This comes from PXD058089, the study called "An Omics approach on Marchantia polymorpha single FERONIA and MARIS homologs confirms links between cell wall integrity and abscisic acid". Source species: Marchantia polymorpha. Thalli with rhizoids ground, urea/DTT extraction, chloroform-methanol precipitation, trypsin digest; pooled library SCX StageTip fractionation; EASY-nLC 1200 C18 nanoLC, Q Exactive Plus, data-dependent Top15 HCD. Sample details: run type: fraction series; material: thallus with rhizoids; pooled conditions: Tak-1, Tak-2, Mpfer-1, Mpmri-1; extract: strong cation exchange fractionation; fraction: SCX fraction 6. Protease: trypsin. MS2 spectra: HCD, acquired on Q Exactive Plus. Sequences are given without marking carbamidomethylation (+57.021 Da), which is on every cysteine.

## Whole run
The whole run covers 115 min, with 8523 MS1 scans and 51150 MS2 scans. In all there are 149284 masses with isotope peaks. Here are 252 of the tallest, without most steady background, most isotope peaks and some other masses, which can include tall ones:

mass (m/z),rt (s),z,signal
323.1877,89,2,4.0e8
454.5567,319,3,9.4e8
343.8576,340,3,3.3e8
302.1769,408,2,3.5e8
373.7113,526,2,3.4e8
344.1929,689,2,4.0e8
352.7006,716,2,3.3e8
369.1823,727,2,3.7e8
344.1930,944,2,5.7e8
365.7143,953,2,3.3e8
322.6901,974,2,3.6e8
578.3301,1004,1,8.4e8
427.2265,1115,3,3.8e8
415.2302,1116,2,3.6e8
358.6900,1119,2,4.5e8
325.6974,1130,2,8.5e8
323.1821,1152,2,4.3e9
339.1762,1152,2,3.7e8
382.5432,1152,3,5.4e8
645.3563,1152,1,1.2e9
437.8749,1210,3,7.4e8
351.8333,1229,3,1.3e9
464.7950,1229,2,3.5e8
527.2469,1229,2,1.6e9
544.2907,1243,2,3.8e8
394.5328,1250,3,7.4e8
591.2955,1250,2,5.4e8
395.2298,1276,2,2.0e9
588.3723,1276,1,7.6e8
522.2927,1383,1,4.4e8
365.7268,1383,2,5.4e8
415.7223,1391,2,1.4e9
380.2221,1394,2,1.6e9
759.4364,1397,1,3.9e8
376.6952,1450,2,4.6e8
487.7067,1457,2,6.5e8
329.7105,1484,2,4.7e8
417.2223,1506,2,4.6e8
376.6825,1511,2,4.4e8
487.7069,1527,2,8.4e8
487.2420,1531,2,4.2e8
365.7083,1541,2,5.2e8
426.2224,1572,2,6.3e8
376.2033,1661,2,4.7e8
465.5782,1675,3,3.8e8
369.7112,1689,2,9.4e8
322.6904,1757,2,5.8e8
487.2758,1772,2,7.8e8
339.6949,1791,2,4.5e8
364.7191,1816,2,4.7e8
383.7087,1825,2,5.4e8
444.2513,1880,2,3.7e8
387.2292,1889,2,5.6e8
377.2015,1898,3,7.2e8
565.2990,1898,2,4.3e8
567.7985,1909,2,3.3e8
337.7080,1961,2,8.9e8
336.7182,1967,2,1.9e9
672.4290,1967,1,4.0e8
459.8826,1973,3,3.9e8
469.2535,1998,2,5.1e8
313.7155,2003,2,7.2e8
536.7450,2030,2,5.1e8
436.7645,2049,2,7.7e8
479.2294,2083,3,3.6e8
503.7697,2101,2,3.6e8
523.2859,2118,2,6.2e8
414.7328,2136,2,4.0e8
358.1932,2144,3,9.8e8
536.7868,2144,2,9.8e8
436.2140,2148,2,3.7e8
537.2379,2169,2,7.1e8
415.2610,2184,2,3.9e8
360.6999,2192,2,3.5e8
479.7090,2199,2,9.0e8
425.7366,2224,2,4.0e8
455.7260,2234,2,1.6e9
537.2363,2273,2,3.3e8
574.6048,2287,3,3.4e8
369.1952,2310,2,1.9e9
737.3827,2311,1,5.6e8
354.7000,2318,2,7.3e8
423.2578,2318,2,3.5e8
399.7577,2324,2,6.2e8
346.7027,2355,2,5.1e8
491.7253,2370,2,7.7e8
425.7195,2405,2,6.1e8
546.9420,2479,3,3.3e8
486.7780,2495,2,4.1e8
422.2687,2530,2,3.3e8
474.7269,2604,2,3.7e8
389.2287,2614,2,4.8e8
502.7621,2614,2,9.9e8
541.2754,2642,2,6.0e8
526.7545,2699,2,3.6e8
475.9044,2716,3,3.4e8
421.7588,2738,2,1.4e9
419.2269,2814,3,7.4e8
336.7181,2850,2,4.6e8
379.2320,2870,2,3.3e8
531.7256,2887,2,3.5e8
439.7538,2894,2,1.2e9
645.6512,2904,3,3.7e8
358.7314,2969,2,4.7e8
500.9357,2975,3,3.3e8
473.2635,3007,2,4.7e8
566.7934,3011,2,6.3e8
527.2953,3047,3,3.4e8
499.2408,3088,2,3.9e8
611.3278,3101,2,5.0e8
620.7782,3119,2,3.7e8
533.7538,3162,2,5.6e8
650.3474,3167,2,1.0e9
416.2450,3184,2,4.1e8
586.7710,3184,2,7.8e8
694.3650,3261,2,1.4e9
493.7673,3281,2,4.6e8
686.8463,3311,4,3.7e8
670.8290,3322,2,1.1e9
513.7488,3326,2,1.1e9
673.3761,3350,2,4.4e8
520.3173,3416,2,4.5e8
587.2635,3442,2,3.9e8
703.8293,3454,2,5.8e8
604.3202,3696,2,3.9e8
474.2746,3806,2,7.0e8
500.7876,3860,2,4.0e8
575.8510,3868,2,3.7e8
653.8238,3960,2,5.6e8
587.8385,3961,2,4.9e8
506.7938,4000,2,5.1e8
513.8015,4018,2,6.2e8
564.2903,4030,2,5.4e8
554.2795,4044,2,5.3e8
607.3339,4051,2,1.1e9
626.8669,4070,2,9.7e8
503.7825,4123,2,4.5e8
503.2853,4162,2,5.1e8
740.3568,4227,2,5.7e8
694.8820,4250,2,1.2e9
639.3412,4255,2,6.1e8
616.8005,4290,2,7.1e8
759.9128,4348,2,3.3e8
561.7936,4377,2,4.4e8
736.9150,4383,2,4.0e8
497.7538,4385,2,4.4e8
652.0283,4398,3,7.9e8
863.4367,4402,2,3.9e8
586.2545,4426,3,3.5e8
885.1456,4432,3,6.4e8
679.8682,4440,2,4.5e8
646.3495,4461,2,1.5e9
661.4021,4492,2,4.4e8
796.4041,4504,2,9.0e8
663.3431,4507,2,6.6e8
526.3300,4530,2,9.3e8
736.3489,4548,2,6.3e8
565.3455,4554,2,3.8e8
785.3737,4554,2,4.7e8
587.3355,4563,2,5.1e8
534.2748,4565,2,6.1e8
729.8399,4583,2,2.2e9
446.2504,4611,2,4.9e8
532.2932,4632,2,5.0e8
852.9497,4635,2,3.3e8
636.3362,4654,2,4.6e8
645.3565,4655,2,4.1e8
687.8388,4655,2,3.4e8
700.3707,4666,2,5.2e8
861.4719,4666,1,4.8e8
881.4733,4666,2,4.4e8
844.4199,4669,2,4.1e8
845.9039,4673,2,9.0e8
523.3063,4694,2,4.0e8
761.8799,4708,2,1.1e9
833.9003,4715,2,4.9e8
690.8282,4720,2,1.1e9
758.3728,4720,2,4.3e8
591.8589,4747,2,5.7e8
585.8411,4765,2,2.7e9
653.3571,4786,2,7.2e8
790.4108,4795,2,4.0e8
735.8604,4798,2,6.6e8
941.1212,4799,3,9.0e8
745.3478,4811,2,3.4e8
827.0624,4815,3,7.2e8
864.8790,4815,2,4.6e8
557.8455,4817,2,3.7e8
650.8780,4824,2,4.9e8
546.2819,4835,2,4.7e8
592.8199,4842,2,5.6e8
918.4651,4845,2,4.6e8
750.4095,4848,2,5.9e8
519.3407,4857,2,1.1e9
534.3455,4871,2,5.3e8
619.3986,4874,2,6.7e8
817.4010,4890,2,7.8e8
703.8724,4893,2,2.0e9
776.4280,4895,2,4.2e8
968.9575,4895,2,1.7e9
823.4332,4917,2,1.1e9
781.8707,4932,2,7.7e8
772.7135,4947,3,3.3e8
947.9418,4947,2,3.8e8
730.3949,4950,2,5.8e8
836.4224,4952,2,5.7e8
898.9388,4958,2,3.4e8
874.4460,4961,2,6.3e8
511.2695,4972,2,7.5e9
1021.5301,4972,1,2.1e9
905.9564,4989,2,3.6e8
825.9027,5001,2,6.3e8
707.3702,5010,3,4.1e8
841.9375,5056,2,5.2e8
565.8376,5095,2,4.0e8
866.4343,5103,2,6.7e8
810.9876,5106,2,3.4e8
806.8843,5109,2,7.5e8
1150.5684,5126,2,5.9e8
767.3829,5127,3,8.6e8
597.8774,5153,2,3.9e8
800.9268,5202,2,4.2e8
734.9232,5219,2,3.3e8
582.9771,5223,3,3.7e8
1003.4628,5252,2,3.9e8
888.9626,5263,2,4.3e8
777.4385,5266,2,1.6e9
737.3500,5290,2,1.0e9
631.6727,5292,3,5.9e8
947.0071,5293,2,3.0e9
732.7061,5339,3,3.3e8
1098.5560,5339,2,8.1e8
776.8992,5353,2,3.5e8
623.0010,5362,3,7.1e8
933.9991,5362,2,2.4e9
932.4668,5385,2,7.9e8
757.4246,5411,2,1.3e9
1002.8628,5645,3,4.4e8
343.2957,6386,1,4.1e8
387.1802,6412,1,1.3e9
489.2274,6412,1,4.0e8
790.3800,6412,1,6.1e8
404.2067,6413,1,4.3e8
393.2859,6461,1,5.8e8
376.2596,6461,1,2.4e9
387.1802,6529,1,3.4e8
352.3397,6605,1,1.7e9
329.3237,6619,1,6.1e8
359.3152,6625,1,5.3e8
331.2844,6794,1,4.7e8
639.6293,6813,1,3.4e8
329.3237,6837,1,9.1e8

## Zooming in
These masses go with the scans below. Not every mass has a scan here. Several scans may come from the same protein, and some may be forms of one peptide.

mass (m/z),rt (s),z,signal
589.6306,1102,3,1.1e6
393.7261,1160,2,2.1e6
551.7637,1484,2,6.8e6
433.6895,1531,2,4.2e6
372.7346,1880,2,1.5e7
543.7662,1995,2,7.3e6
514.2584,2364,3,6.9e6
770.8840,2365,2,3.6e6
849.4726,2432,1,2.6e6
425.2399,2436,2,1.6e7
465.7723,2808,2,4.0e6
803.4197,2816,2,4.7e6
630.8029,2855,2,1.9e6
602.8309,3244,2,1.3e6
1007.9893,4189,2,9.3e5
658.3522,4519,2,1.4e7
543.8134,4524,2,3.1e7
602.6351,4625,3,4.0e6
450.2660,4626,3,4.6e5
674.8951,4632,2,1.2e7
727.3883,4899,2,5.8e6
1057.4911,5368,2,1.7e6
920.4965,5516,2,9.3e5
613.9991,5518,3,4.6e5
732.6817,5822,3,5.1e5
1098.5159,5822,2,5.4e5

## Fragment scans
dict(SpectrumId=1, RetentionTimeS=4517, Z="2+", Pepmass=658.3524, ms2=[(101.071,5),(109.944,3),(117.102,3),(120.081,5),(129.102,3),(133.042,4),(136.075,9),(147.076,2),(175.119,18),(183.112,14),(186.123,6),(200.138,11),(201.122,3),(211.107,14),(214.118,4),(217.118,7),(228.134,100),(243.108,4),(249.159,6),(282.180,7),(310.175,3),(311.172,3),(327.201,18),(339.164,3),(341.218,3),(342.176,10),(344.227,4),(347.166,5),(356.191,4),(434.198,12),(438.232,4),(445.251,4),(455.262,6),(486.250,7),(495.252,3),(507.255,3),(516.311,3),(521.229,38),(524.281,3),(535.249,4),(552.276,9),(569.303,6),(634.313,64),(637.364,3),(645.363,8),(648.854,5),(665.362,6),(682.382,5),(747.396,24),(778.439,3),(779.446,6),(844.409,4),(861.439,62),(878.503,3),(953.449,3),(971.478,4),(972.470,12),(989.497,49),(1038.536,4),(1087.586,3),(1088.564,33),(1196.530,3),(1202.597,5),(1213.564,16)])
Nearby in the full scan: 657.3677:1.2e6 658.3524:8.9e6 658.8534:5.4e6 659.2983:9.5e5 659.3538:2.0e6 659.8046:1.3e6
Labelled peaks: y1 +R = 175.119, y3 +GD = 347.166, y4 +S = 434.198, y5 +S = 521.229, y6 +L = 634.313, y7 +I = 747.396, y8 +N = 861.439, y9 +Q = 989.497, y9++ = 495.252, y10 +V = 1088.564, y11 +N = 1202.597, b2 +LN = 228.134, b3 +V = 327.201, b4 +Q = 455.262, b5 +N = 569.303, b6 +I = 682.382, y8-NH3 = 844.409, y9-H2O = 971.478, y9-NH3 = 972.470, y9-H2O++ = 486.250, b2-NH3 = 211.107, b3-NH3 = 310.175, b4-NH3 = 438.232, b5-NH3 = 552.276, b6-NH3 = 665.362, b7-NH3 = 778.439, a2 = 200.138, int LS-H2O = 183.112, int NV-CO = 186.123, int LS = 201.122, int NV = 214.118, int QN = 243.108, int NIL = 341.218, int NVQ = 342.176, int QNI = 356.191, imm. Q = 101.071
ID: LNVQNILSSGDR [0.99]
Protein: a variant or close relative of Small ribosomal subunit protein uS3c (rps3, P06356)

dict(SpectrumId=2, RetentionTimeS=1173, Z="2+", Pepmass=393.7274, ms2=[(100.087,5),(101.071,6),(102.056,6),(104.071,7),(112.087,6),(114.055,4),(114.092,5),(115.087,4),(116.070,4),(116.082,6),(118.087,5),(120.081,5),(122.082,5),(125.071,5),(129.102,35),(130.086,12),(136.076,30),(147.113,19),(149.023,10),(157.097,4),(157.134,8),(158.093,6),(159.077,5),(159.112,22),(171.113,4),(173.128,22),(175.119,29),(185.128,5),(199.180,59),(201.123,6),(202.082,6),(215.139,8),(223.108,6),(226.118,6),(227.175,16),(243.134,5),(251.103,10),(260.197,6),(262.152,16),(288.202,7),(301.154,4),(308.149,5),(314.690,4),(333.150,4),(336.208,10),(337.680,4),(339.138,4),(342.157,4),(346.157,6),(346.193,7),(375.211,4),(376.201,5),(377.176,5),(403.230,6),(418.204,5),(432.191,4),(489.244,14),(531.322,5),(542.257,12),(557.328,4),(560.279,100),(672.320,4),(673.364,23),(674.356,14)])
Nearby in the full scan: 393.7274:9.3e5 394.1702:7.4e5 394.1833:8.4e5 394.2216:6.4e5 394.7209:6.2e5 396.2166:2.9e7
Labelled peaks: y1 +R = 175.119, y3 +NE = 418.204, y4 +A = 489.244, y5 +A = 560.279, y6 +L = 673.364, b2 +LL = 227.175, y1-NH3 = 158.093, a2 = 199.180, imm. E = 102.056, imm. R-NH3 = 112.087
ID: LLAANER [0.85]
Protein: Starch synthase, chloroplastic/amyloplastic (Mp_1g23570, A0AAF6ATI1)

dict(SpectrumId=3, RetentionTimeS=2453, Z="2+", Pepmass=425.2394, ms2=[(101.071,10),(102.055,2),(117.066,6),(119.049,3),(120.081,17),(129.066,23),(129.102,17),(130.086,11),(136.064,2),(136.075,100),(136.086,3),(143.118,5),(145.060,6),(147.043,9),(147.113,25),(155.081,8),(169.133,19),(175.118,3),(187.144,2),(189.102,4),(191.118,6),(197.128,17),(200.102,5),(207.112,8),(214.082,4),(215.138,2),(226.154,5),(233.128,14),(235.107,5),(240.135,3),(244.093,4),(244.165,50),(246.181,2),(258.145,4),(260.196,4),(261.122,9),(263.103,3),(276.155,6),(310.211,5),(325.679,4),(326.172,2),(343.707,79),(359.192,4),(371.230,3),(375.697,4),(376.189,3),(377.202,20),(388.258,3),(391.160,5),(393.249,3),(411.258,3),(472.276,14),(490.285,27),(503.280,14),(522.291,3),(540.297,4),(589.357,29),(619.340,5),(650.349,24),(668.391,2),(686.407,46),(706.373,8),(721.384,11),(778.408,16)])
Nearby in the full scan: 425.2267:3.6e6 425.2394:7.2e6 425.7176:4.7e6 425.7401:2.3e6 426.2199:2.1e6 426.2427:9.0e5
Labelled peaks: y1 +K = 147.113, y2 +E = 276.155, y3 +T = 377.202, y4 +L = 490.285, y5 +V = 589.357, y6 +P = 686.407, y6++ = 343.707, b2 +YP = 261.122, y1-H2O = 129.102, y1-NH3 = 130.086, y2-H2O = 258.145, y3-H2O = 359.192, y4-H2O = 472.276, y6-H2O = 668.391, a2 = 233.128, int PV-CO = 169.133, int LT-CO = 187.144, int PV = 197.128, int LT = 215.138, int PVL = 310.211, int PVLT = 411.258, int PVLTE = 540.297, imm. E = 102.055, imm. Y = 136.075
ID: YPVLTEK [0.99]
Protein: Large ribosomal subunit protein uL23c (rpl23, A0A2Z6DTB6)

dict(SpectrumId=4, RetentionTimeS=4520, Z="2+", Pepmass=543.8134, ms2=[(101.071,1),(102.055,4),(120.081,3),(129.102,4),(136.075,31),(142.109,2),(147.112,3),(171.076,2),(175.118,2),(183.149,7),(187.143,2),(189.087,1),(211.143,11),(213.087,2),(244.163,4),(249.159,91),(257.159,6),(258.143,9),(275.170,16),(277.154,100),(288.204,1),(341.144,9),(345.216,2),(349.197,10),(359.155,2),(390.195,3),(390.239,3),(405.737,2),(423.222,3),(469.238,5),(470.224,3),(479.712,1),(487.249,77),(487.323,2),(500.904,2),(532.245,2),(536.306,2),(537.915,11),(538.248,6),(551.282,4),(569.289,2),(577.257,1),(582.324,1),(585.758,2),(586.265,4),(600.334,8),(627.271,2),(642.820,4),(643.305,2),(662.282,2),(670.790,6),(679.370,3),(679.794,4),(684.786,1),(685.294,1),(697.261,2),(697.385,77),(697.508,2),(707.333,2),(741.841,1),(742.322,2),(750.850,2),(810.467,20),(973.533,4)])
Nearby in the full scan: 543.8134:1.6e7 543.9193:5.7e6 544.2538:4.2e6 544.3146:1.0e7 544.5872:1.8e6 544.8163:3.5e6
Labelled peaks: y1 +K = 147.112, y2 +Q = 275.170, y3 +D = 390.195, y4 +P = 487.249, y5 +L = 600.334, y6 +P = 697.385, y6++ = 349.197, y7 +I = 810.467, y7++ = 405.737, y8 +Y = 973.533, b2 +IY = 277.154, b3 +I = 390.239, y1-H2O = 129.102, y2-H2O = 257.159, y2-NH3 = 258.143, y4-H2O = 469.238, y4-NH3 = 470.224, y5-H2O = 582.324, y6-H2O = 679.370, a2 = 249.159, int IP-CO = 183.149, int IP = 211.143, int PD = 213.087, int PDQ = 341.144, int PLPD = 423.222, int PLPDQ = 551.282, imm. Q = 101.071, imm. Y = 136.075
ID: IYIPLPDQK [0.99]
Protein: Vesicle-fusing ATPase (AXG93_1847s1450, A0A176VH70)

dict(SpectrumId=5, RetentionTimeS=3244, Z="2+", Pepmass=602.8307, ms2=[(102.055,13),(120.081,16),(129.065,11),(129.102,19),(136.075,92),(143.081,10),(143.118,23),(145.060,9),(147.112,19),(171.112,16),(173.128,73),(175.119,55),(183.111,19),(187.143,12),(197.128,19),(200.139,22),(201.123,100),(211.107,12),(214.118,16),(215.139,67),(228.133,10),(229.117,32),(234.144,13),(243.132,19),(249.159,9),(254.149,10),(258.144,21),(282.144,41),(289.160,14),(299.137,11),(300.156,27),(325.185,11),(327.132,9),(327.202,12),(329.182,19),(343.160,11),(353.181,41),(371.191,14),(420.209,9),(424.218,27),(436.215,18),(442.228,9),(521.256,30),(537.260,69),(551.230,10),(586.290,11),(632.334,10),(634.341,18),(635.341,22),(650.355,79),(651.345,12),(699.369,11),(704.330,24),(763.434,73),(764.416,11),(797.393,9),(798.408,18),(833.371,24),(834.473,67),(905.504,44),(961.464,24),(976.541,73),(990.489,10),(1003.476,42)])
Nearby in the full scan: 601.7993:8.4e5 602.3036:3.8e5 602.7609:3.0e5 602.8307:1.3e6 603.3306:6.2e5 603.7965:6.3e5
Labelled peaks: y1 +R = 175.119, y4 +SSS = 436.215, y5 +T = 537.260, y6 +I = 650.355, y7 +L = 763.434, y8 +A = 834.473, y9 +A = 905.504, y10 +A = 976.541, b2 +EV = 229.117, b3 +A = 300.156, b4 +A = 371.191, b5 +A = 442.228, y6-H2O = 632.334, b2-H2O = 211.107, b3-H2O = 282.144, b4-H2O = 353.181, b5-H2O = 424.218, a1 = 102.055, a2 = 201.123, int AA = 143.081, int VA-CO = 143.118, int VA = 171.112, int IT-CO = 187.143, int IT-H2O = 197.128, int AAA = 214.118, int IT = 215.139, int AAAL = 327.202
ID: EVAAALITSSSR [0.99]
Protein: FCP1 homology domain-containing protein (AXG93_2062s1070, A0A176VH31)

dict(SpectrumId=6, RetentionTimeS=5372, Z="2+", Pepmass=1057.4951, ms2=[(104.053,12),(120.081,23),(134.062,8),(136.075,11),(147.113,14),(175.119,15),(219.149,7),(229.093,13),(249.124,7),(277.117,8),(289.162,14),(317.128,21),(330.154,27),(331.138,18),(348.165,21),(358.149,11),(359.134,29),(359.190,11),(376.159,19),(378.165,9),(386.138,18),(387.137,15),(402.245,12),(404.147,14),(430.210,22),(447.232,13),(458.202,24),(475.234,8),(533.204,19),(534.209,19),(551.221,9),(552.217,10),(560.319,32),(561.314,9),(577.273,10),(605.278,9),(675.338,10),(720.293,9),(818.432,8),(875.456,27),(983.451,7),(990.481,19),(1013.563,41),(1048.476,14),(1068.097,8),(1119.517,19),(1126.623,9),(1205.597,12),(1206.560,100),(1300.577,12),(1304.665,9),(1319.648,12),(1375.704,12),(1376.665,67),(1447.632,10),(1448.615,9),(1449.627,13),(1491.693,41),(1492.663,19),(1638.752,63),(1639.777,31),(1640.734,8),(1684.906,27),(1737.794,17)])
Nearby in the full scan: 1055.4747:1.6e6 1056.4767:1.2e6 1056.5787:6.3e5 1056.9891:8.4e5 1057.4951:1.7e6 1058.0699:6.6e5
Labelled peaks: y1 +R = 175.119, y2 +N = 289.162, y3 +L = 402.245, y5 +SA = 560.319, y6 +D = 675.338, y8 +SL = 875.456, y9 +D = 990.481, y10 +E = 1119.517, y11 +S = 1206.560, y12 +I = 1319.648, y13 +G = 1376.665, y14 +D = 1491.693, y15 +F = 1638.752, y16 +V = 1737.794, b3 +GNG = 229.093, b4 +F = 376.159, b5 +V = 475.234, b16 = 1640.734, b4-H2O = 358.149, b4-NH3 = 359.134, b5-NH3 = 458.202, b6-NH3 = 605.278, b7-NH3 = 720.293, a4 = 348.165, a5 = 447.232, precursor-NH3++ = 1048.476, imm. F = 120.081
ID: GNGFVFDGISEDSLDSALNR via the M+1 peak [0.98]
Protein: Starch synthase, chloroplastic/amyloplastic (Mp_1g23570, A0AAF6ATI1)

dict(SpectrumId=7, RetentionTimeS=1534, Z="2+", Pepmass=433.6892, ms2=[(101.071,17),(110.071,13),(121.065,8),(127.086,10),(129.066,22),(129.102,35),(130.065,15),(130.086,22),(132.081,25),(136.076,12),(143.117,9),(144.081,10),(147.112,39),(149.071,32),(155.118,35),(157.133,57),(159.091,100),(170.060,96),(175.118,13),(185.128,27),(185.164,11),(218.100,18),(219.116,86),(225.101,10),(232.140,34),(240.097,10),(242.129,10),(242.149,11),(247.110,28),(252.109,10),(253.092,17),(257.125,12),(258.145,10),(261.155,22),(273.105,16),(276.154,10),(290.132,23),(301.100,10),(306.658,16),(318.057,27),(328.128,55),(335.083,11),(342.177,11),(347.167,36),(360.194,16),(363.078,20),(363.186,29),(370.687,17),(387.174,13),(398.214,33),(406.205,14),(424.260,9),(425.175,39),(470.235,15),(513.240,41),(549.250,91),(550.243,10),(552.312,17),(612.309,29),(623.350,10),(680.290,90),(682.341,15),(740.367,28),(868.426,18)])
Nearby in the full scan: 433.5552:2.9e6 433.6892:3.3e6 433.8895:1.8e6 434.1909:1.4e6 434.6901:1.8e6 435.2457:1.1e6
Labelled peaks: y1 +K = 147.112, y2 +E = 276.154, y3 +S = 363.186, y5 +GE = 549.250, y6 +M = 680.290, y1-H2O = 129.102, y1-NH3 = 130.086, y2-H2O = 258.145, a2 = 290.132, precursor-NH3++ = 425.175, imm. W = 159.091
ID: WMGESEK [0.99]
Protein: Vesicle-fusing ATPase (AXG93_1847s1450, A0A176VH70)
Likely co-fragmented peptide: M(+15.99)VIAGAGAVDHNK/3 at m/z 433.56, with b2 = 247.110, y2 = 261.155, b3 = 360.194, y3 = 398.214, y4 = 513.240, y5 = 612.309, y7 = 740.367, y9 = 868.426

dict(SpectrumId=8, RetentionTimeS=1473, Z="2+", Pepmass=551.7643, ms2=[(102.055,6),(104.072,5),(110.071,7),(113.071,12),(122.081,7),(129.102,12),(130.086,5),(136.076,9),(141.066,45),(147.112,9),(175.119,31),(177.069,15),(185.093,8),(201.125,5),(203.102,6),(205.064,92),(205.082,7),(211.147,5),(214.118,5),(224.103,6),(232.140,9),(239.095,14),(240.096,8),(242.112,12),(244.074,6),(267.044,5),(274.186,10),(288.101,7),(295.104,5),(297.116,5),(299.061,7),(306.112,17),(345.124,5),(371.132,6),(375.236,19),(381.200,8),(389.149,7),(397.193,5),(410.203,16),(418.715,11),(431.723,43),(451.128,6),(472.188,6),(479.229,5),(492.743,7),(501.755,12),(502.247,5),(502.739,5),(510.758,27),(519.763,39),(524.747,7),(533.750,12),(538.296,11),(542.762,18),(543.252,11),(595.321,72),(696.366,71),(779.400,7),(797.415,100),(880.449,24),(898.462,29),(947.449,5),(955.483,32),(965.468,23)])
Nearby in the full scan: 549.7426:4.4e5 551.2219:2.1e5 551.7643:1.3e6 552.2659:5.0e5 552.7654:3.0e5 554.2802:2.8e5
Labelled peaks: y1 +R = 175.119, y2 +V = 274.186, y3 +T = 375.236, y4 +Y = 538.296, y5 +G = 595.321, y6 +T = 696.366, y7 +T = 797.415, y8 +T = 898.462, y9 +G = 955.483, b2 +M(+15.99)G = 205.064, b3 +T = 306.112, y7-H2O = 779.400, y8-H2O = 880.449, b2-CH4SO = 141.066, b3-CH4SO = 242.112, b3-H2O = 288.101, b4-H2O = 389.149, a2 = 177.069, precursor-CH4SO++ = 519.763, precursor-H2O++ = 542.762, precursor-NH3++ = 543.252, int TT-H2O = 185.093, int TV = 201.125, int TT = 203.102, imm. Y = 136.076
ID: M(+15.99)GTTTGYTVR [0.99]
Protein: Large ribosomal subunit protein uL23c (rpl23, A0A2Z6DTB6)

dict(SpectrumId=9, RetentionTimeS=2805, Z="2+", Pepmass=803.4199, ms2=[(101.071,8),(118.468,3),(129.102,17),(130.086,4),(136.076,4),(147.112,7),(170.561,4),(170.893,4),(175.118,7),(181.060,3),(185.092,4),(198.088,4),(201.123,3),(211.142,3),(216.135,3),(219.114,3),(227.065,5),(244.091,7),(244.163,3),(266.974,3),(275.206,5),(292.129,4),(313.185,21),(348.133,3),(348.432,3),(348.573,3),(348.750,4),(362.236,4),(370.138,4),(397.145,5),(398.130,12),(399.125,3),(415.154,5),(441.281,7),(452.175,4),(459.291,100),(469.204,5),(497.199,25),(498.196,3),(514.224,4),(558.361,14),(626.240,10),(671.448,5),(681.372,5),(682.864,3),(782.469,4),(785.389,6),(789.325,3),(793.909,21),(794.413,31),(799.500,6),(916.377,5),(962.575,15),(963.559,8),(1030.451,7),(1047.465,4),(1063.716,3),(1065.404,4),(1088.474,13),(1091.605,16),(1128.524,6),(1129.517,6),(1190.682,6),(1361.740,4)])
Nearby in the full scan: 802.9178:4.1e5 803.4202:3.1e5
Labelled peaks: none made
ID: unknown

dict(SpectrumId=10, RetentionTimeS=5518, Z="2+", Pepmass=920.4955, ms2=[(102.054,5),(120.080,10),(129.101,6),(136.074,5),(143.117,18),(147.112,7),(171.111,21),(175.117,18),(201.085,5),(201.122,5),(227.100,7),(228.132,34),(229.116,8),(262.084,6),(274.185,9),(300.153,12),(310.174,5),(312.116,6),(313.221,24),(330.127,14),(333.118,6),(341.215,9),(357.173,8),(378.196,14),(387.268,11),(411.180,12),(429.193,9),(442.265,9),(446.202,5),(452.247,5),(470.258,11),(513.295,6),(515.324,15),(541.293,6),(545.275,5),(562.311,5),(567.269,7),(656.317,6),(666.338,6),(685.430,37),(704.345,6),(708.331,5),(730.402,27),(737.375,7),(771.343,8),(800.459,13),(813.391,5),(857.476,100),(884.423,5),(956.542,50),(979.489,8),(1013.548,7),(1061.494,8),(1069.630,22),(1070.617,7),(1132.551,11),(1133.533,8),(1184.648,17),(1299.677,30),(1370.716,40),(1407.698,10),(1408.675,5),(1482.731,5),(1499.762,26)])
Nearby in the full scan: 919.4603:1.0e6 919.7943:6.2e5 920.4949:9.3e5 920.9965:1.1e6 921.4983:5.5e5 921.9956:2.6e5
Labelled peaks: y1 +R = 175.117, y2 +V = 274.185, y3 +L = 387.268, y4 +Q = 515.324, y6 +GI = 685.430, y7 +D = 800.459, y8 +G = 857.476, y9 +V = 956.542, y10 +L = 1069.630, y11 +D = 1184.648, y12 +D = 1299.677, y13 +A = 1370.716, y14 +E = 1499.762, b2 +GL = 171.111, b3 +G = 228.132, b4 +L = 341.215, b5 +E = 470.258, b6 +A = 541.293, b7 +D = 656.317, b8 +D = 771.343, b9 +L = 884.423, y14-NH3 = 1482.731, b5-H2O = 452.247, a2 = 143.117, a4 = 313.221, a5 = 442.265, a6 = 513.295, int EA = 201.085, int DL-CO = 201.122, int DL = 229.116, int GLE = 300.153, int LEAD = 429.193, imm. E = 102.054
ID: GLGLEADDLVGDGIQLVR [0.99]
Protein: Starch synthase, chloroplastic/amyloplastic (Mp_1g23570, A0AAF6ATI1)

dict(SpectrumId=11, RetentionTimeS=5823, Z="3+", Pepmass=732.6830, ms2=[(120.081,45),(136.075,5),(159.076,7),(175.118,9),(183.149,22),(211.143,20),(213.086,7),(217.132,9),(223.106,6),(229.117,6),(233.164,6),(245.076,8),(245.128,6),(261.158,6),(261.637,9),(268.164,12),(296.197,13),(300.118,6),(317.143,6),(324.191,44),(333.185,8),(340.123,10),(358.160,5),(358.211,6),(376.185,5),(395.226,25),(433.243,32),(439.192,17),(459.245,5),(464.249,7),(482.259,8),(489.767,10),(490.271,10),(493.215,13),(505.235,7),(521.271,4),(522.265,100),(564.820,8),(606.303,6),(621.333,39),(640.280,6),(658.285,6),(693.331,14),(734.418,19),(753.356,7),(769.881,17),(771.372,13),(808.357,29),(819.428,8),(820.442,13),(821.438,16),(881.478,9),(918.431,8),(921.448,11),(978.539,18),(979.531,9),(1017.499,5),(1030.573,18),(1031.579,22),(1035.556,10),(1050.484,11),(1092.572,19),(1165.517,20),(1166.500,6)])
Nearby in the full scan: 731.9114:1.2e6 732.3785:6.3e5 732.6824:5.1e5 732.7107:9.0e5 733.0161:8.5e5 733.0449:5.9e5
Labelled peaks: y1 +R = 175.118, y3 +GT = 333.185, y4 +C = 493.215, y5 +L = 606.303, y6 +S = 693.331, y7 +D = 808.357, y8 +I = 921.448, y9 +E = 1050.484, y10 +D = 1165.517, y13++ +IFI = 769.881, b6 = 658.285, b7 +I = 771.372, b8 +F = 918.431, b6-H2O = 640.280, b7-H2O = 753.356, int IDE = 358.160, int FID = 376.185, imm. F = 120.081
ID: ECAPSIIFIDEIDSLCGTR [0.99]
Protein: Vesicle-fusing ATPase (AXG93_1847s1450, A0A176VH70)

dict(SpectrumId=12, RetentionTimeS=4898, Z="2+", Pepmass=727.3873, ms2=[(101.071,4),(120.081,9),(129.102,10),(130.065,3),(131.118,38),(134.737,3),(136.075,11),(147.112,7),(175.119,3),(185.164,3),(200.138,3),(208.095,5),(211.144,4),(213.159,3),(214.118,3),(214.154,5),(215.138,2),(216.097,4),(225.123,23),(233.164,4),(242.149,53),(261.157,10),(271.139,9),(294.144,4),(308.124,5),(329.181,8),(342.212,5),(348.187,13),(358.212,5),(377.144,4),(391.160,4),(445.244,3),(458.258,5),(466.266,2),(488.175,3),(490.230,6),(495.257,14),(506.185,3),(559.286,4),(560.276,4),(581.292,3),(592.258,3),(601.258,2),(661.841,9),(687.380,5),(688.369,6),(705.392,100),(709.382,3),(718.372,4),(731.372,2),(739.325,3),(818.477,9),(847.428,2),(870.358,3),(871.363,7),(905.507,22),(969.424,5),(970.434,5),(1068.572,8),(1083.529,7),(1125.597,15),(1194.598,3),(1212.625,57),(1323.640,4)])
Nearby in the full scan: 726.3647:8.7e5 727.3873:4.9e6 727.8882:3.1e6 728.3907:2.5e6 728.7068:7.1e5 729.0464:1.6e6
Labelled peaks: y1 +K = 147.112, y2 +N = 261.157, y3 +S = 348.187, y4 +F = 495.257, y6 +PL = 705.392, y7 +I = 818.477, y8 +S = 905.507, y9 +Y = 1068.572, y10 +G = 1125.597, y11 +S = 1212.625, b2 +LQ = 242.149, b3 +S = 329.181, y1-H2O = 129.102, y6-H2O = 687.380, y6-NH3 = 688.369, y12-H2O++ = 661.841, b2-NH3 = 225.123, b7-H2O = 731.372, a2 = 214.154, int IP = 211.144, int QS = 216.097, int SGY = 308.124, int PLF = 358.212, int PLFS = 445.244, int PLFSN = 559.286, imm. Q = 101.071, imm. F = 120.081, imm. Y = 136.075
ID: LQSGYSIPLFSNK [0.99]
Protein: Large ribosomal subunit protein uL23c (rpl23, A0A2Z6DTB6)

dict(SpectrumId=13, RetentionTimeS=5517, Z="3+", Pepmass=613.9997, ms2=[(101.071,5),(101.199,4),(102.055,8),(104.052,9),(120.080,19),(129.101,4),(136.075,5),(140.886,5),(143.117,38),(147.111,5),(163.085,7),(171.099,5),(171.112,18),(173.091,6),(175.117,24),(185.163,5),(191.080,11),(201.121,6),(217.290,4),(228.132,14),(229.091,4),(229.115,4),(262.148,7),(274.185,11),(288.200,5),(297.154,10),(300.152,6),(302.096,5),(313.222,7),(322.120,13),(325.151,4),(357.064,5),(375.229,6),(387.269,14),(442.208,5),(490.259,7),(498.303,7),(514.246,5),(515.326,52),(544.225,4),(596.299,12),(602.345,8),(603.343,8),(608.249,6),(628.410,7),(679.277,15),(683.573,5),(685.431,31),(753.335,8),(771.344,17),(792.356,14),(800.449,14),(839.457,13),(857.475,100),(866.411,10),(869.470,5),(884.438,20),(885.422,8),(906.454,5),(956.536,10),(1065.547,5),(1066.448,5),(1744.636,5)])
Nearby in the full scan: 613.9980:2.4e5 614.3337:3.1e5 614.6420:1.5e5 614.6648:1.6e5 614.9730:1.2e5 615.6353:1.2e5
The same neutral mass as scan 10, in a different charge state and at about the same time. Shared peaks include scan 10's y1, y2, y3, y4, y6, y7, y8 and y9.
Labelled peaks: y1 +R = 175.117, y2 +V = 274.185, y3 +L = 387.269, y4 +Q = 515.326, y5 +I = 628.410, y6 +G = 685.431, y7 +D = 800.449, y8 +G = 857.475, y9 +V = 956.536, b2 +GL = 171.112, b3 +G = 228.132, b8 = 771.344, b9 +L = 884.438, y4-NH3 = 498.303, b8-H2O = 753.335, b9-H2O = 866.411, a2 = 143.117, int DL-CO = 201.121, int DL = 229.115, int GLE = 300.152, int ADD = 302.096, imm. Q = 101.071, imm. E = 102.055
ID: GLGLEADDLVGDGIQLVR [0.99]
Protein: Starch synthase, chloroplastic/amyloplastic (Mp_1g23570, A0AAF6ATI1)

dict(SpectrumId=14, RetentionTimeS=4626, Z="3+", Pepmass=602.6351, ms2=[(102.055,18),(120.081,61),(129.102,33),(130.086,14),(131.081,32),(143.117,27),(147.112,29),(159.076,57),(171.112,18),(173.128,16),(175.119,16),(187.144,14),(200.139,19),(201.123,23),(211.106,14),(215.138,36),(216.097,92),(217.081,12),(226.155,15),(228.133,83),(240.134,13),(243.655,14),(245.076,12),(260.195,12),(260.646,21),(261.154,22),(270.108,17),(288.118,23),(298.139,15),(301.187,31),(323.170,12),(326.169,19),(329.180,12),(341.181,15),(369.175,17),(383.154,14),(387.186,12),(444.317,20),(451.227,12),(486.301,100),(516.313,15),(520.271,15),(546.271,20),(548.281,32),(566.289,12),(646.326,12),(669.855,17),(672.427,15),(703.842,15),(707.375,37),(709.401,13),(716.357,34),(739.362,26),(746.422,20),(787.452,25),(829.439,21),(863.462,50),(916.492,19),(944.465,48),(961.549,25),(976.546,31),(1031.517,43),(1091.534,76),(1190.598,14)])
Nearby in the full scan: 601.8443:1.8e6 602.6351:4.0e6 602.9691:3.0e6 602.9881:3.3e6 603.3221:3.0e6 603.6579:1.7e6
Labelled peaks: y1 +K = 147.112, y2 +N = 261.154, y2++ = 131.081, y4 +PK = 486.301, y4++ = 243.655, y6 +DD = 716.357, y7 +I = 829.439, y8 +D = 944.465, y9 +F = 1091.534, y9++ = 546.271, y10 +V = 1190.598, y11++ +T = 646.326, y12++ +D = 703.842, y13++ +A = 739.362, b2 +TG = 159.076, b3 +G = 216.097, b4 +L = 329.180, y1-H2O = 129.102, y1-NH3 = 130.086, a4 = 301.187, int GL-CO = 143.117, int GL = 171.112, int TV-CO = 173.128, int TV = 201.123, int DT = 217.081, int PK = 226.155, int GGL = 228.133, int ADT-H2O = 270.108, int ADT = 288.118, int DPK = 341.181, int ADTV = 387.186, imm. F = 120.081
ID: TGGLADTVFDIDDPKNK [0.99]
Protein: Starch synthase, chloroplastic/amyloplastic (Mp_1g23570, A0AAF6ATI1)
Likely co-fragmented peptide: EKNPPPLDEDDIALLK/3 at m/z 602.99, with y2 = 260.195, y4 = 444.317, b5 = 566.289, y6 = 672.427, y7 = 787.452, y8 = 916.492, y9 = 1031.517

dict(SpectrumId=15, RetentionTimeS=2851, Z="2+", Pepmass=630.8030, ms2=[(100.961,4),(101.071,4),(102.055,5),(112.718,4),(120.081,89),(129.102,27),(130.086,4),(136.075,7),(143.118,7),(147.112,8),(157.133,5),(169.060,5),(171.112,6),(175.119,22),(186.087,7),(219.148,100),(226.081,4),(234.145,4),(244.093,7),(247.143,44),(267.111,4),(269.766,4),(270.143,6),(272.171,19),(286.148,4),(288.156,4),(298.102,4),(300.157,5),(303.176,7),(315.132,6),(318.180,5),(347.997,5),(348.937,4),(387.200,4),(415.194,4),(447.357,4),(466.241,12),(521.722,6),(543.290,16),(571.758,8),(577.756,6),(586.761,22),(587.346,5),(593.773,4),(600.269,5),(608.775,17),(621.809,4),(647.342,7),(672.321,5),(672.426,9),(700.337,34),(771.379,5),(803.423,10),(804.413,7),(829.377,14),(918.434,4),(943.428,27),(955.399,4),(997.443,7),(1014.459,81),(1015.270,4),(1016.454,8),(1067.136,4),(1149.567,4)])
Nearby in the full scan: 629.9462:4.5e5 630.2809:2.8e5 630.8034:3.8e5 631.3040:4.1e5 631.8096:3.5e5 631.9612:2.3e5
Labelled peaks: y1 +R = 175.119, y2 +Q = 303.176, y3 +Y = 466.241, y5 +AY = 700.337, y6 +E = 829.377, y6++ = 415.194, y7 +N = 943.428, y8 +A = 1014.459, b2 +FV = 247.143, b3 +A = 318.180, y2-NH3 = 286.148, y8-NH3 = 997.443, a2 = 219.148, int VA-CO = 143.118, int VA = 171.112, int AN = 186.087, int NE-H2O = 226.081, int NE = 244.093, int ANE = 315.132, imm. Q = 101.071, imm. E = 102.055, imm. F = 120.081, imm. Y = 136.075
ID: FVANEAYYQR [0.99]
Protein: AAA+ ATPase domain-containing protein (AXG93_2376s1000, A0A176VDQ0)

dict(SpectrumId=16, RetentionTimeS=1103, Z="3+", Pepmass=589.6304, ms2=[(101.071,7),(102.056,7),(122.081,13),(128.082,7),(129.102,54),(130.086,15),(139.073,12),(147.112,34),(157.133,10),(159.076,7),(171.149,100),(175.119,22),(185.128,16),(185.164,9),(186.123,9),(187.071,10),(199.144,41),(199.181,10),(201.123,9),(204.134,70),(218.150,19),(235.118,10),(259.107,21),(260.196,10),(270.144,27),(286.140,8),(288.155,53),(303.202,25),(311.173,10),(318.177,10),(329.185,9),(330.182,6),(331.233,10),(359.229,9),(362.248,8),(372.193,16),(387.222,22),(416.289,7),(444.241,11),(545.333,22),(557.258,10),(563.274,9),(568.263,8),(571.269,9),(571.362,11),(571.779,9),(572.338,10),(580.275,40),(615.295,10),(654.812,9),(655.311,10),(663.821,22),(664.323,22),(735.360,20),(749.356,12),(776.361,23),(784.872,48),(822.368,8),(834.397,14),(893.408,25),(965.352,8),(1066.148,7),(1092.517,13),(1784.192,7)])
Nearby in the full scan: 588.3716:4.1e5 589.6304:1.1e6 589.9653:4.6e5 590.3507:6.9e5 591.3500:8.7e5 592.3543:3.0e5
Labelled peaks: y1 +K = 147.112, y2 +G = 204.134, y3 +N = 318.177, y6 +TGS = 563.274, y7 +T = 664.323, y8 +A = 735.360, y12 = 1092.517, y13++ +H = 615.295, y14++ +P = 663.821, y16++ +GN = 749.356, y17++ +A = 784.872, y18++ +V = 834.397, b2 +VV = 199.144, y1-H2O = 129.102, y1-NH3 = 130.086, y2-H2O = 186.123, y14-H2O++ = 654.812, y14-NH3++ = 655.311, y17-NH3++ = 776.361, a2 = 171.149, int TG = 159.076, int PH = 235.118
ID: VVAGNPHSNGVATTGSNGK [0.99]
Protein: AAA+ ATPase domain-containing protein (AXG93_2376s1000, A0A176VDQ0)

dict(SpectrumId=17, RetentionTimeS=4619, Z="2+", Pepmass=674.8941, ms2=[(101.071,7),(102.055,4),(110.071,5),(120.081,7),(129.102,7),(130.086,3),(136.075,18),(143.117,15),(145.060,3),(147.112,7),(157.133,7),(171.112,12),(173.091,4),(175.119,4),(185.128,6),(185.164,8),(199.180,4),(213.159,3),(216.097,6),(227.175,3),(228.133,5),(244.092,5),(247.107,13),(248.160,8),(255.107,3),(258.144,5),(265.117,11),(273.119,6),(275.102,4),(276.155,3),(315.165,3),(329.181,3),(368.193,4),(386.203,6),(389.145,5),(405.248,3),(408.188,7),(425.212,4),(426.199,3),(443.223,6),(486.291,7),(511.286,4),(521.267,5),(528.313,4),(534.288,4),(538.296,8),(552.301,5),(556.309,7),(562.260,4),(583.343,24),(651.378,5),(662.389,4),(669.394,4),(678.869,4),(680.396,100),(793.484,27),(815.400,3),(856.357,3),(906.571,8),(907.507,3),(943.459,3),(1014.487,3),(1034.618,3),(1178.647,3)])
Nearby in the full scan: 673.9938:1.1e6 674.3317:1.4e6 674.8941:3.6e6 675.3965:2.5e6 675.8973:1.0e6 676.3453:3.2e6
Labelled peaks: y1 +K = 147.112, y2 +E = 276.155, y4 +PI = 486.291, y5 +P = 583.343, y6 +P = 680.396, y7 +L = 793.484, y8 +I = 906.571, y9 +Q = 1034.618, b2 +GL = 171.112, b3 +G = 228.133, b4 +S = 315.165, b5 +Q = 443.223, b6 +I = 556.309, b7 +L = 669.394, y1-H2O = 129.102, y1-NH3 = 130.086, y2-H2O = 258.144, y6-H2O = 662.389, b5-H2O = 425.212, b5-NH3 = 426.199, b6-H2O = 538.296, b7-H2O = 651.378, a2 = 143.117, a6 = 528.313, int GS = 145.060, int IL-CO = 199.180, int SQ = 216.097, int IL = 227.175, int GSQ-H2O = 255.107, int GSQ = 273.119, int SQI = 329.181, int LGSQ = 386.203, int LPPP = 405.248, int PPPIE = 534.288, imm. Q = 101.071, imm. E = 102.055
ID: GLGSQILPPPIEK [0.99]
Protein: Vesicle-fusing ATPase (AXG93_1847s1450, A0A176VH70)

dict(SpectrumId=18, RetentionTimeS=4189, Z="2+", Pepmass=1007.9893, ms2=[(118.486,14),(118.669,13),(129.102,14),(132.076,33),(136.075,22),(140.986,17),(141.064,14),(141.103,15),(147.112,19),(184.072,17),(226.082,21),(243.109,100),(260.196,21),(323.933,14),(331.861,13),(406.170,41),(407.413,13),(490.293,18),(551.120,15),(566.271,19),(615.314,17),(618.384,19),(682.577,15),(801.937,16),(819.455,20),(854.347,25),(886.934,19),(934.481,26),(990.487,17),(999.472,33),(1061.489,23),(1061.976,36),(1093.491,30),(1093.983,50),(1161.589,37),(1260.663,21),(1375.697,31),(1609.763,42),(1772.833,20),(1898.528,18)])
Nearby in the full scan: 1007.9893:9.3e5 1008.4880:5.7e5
Labelled peaks: y1 +K = 147.112, y2 +I = 260.196, y4 +TE = 490.293, y5 +K = 618.384, y7 +SN = 819.455, y8 +D = 934.481, y10 +NI = 1161.589, y11 +V = 1260.663, y12 +D = 1375.697, y15++ +YSF = 886.934, b2 +NQ = 243.109, b3 +Y = 406.170, y1-H2O = 129.102, b2-NH3 = 226.082, precursor-NH3++ = 999.472, imm. Y = 136.075
ID: NQYSFDVNIDSNKTEIK [0.99]
Protein: Large ribosomal subunit protein uL23c (rpl23, A0A2Z6DTB6)

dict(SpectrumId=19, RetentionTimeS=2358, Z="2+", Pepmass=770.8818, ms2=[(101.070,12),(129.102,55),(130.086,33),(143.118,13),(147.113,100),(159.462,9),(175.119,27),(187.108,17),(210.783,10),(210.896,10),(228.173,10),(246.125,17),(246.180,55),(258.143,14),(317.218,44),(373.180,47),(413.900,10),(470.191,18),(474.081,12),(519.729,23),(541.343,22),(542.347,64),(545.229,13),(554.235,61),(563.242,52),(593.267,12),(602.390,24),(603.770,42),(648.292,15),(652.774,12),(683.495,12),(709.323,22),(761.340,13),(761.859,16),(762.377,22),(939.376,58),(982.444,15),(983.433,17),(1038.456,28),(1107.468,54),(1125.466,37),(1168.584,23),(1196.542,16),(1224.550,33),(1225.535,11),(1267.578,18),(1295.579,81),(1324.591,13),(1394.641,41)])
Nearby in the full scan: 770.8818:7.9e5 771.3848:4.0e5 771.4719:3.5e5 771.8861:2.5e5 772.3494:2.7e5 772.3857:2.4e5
Labelled peaks: y1 +K = 147.113, y2 +V = 246.180, y3 +A = 317.218, y6 +VSV = 602.390, y12 = 1168.584, b3 +RTD = 373.180, b5 +GY = 593.267, b9 = 939.376, b9++ = 470.191, b10 +V = 1038.456, b10++ = 519.729, b11 +S = 1125.466, b11++ = 563.242, b12 +V = 1224.550, b13 +A = 1295.579, b13++ = 648.292, b14 +V = 1394.641, y1-H2O = 129.102, y1-NH3 = 130.086, b11-H2O = 1107.468, b11-H2O++ = 554.235, b12-H2O++ = 603.770, precursor-NH3++ = 762.377, int VS = 187.108, int SVA = 258.143
ID: RTDGYSGSDVSVAVK [0.99]
Protein: Vesicle-fusing ATPase (AXG93_1847s1450, A0A176VH70)

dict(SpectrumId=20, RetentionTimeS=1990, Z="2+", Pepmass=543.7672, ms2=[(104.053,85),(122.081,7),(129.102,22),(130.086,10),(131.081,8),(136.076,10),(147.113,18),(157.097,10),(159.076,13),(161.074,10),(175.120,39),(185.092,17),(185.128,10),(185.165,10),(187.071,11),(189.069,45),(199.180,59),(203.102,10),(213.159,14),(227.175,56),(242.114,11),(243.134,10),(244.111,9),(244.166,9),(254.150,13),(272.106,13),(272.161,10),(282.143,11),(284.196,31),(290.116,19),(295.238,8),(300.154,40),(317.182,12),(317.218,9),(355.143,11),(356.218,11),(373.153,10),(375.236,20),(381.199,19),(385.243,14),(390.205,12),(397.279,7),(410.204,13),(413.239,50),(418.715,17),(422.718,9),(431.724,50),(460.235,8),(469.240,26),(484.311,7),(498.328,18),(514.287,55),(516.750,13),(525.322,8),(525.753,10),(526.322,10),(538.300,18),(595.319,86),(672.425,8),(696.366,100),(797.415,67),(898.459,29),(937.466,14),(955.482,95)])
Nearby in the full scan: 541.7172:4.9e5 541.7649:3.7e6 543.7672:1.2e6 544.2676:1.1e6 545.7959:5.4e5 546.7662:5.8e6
Against scan 8, this peptide measures about 15.99 Da lighter. The peaks in common include that scan's y1, y3, y4, y5, y6, y7, y8 and y9. Shifted by that mass: scan 8's b2 to 189.069, b3 to 290.116.
Labelled peaks: y1 +R = 175.120, y3 +TV = 375.236, y4 +Y = 538.300, y5 +G = 595.319, y6 +T = 696.366, y7 +T = 797.415, y8 +T = 898.459, y9 +G = 955.482, b2 +MG = 189.069, b3 +T = 290.116, y7-H2O++ = 390.205, y9-H2O = 937.466, y9-H2O++ = 469.240, b3-H2O = 272.106, b4-H2O = 373.153, a2 = 161.074, int GT-CO = 131.081, int GT = 159.076, int TT-H2O = 185.092, int TT = 203.102, imm. M = 104.053, imm. Y = 136.076
ID: MGTTTGYTVR [0.99]
Protein: Large ribosomal subunit protein uL23c (rpl23, A0A2Z6DTB6)

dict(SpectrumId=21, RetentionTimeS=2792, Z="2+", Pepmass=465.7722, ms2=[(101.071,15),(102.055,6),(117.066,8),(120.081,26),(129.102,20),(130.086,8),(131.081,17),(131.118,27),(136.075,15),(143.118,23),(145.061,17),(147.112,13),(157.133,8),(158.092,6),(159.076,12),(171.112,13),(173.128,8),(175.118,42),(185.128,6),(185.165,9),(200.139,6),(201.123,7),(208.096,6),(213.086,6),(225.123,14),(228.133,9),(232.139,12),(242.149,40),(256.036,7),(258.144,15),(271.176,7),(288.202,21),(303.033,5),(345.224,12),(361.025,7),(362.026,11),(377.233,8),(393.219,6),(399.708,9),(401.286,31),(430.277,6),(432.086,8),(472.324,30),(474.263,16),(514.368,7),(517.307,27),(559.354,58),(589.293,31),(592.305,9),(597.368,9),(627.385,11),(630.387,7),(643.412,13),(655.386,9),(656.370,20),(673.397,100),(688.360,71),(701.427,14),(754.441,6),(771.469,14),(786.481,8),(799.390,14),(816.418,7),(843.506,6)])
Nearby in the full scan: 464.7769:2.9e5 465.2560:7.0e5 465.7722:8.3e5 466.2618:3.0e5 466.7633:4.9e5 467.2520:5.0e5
Labelled peaks: y1 +R = 175.118, y2 +I = 288.202, y3 +I = 401.286, y4 +A = 472.324, y5 +S = 559.354, y6 +N = 673.397, y7 +L = 786.481, y8 +G = 843.506, b2 +SG = 145.061, b3 +L = 258.144, y1-NH3 = 158.092, y2-NH3 = 271.176, y6-H2O = 655.386, y6-NH3 = 656.370, a2 = 117.066
ID: SGLNSAIIR [0.99]
Protein: Vesicle-fusing ATPase (AXG93_1847s1450, A0A176VH70)
Likely co-fragmented peptide: LQVDEIGR/2 at m/z 465.26, with y2 = 232.139, b2 = 242.149, y3 = 345.224, y4 = 474.263, y5 = 589.293, y6 = 688.360, y7 = 816.418

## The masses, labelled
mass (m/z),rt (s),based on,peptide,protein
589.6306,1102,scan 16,VVAGNPHSNGVATTGSNGK,AAA+ ATPase domain-containing protein (A0A176VDQ0)
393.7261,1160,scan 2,LLAANER,"Starch synthase, chloroplastic/amyloplastic (A0AAF6ATI1)"
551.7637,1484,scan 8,M(+15.99)GTTTGYTVR,rpl23
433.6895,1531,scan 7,WMGESEK,Vesicle-fusing ATPase (A0A176VH70)
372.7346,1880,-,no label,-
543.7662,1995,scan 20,MGTTTGYTVR,rpl23
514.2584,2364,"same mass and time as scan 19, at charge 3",RTDGYSGSDVSVAVK,Vesicle-fusing ATPase (A0A176VH70)
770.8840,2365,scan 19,RTDGYSGSDVSVAVK,Vesicle-fusing ATPase (A0A176VH70)
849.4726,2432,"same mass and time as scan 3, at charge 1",YPVLTEK,rpl23
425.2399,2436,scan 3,YPVLTEK,rpl23
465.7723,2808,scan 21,SGLNSAIIR,Vesicle-fusing ATPase (A0A176VH70)
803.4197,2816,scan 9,no label,-
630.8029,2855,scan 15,FVANEAYYQR,AAA+ ATPase domain-containing protein (A0A176VDQ0)
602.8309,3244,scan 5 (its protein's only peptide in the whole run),EVAAALITSSSR,FCP1 homology domain-containing protein (A0A176VH31) (rests on one peptide)
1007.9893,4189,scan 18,NQYSFDVNIDSNKTEIK,rpl23
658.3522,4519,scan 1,LNVQNILSSGDR,a variant or close relative of rps3
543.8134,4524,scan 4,IYIPLPDQK,Vesicle-fusing ATPase (A0A176VH70)
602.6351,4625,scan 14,TGGLADTVFDIDDPKNK,"Starch synthase, chloroplastic/amyloplastic (A0AAF6ATI1)"
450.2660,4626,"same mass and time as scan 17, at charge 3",GLGSQILPPPIEK,Vesicle-fusing ATPase (A0A176VH70)
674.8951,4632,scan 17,GLGSQILPPPIEK,Vesicle-fusing ATPase (A0A176VH70)
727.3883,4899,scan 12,LQSGYSIPLFSNK,rpl23
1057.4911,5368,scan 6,GNGFVFDGISEDSLDSALNR via the M+1 peak,"Starch synthase, chloroplastic/amyloplastic (A0AAF6ATI1)"
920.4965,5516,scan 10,GLGLEADDLVGDGIQLVR,"Starch synthase, chloroplastic/amyloplastic (A0AAF6ATI1)"
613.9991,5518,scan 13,GLGLEADDLVGDGIQLVR,"Starch synthase, chloroplastic/amyloplastic (A0AAF6ATI1)"
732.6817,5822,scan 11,ECAPSIIFIDEIDSLCGTR,Vesicle-fusing ATPase (A0A176VH70)
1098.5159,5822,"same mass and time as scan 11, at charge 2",ECAPSIIFIDEIDSLCGTR,Vesicle-fusing ATPase (A0A176VH70)

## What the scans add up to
- Scans 2, 6, 10, 13 and 14: 4 peptides of Starch synthase, chloroplastic/amyloplastic (Mp_1g23570, A0AAF6ATI1). These scans cover residues 96-102, 520-537, 650-666 and 669-688 of its 731 residues.
- Scans 3, 8, 12, 18 and 20: 4 peptides of Large ribosomal subunit protein uL23c (rpl23, A0A2Z6DTB6). These scans cover residues 6-12, 20-36, 62-71 and 79-91 of its 91 residues.
- Scans 4, 7, 11, 17, 19 and 21: 6 peptides of Vesicle-fusing ATPase (AXG93_1847s1450, A0A176VH70). These scans cover residues 503-511, 592-598, 609-627, 681-689, 717-731 and 784-796 of its 829 residues.
- Scans 15 and 16: 2 peptides of AAA+ ATPase domain-containing protein (AXG93_2376s1000, A0A176VDQ0). These scans cover residues 486-495 and 870-888 of its 914 residues.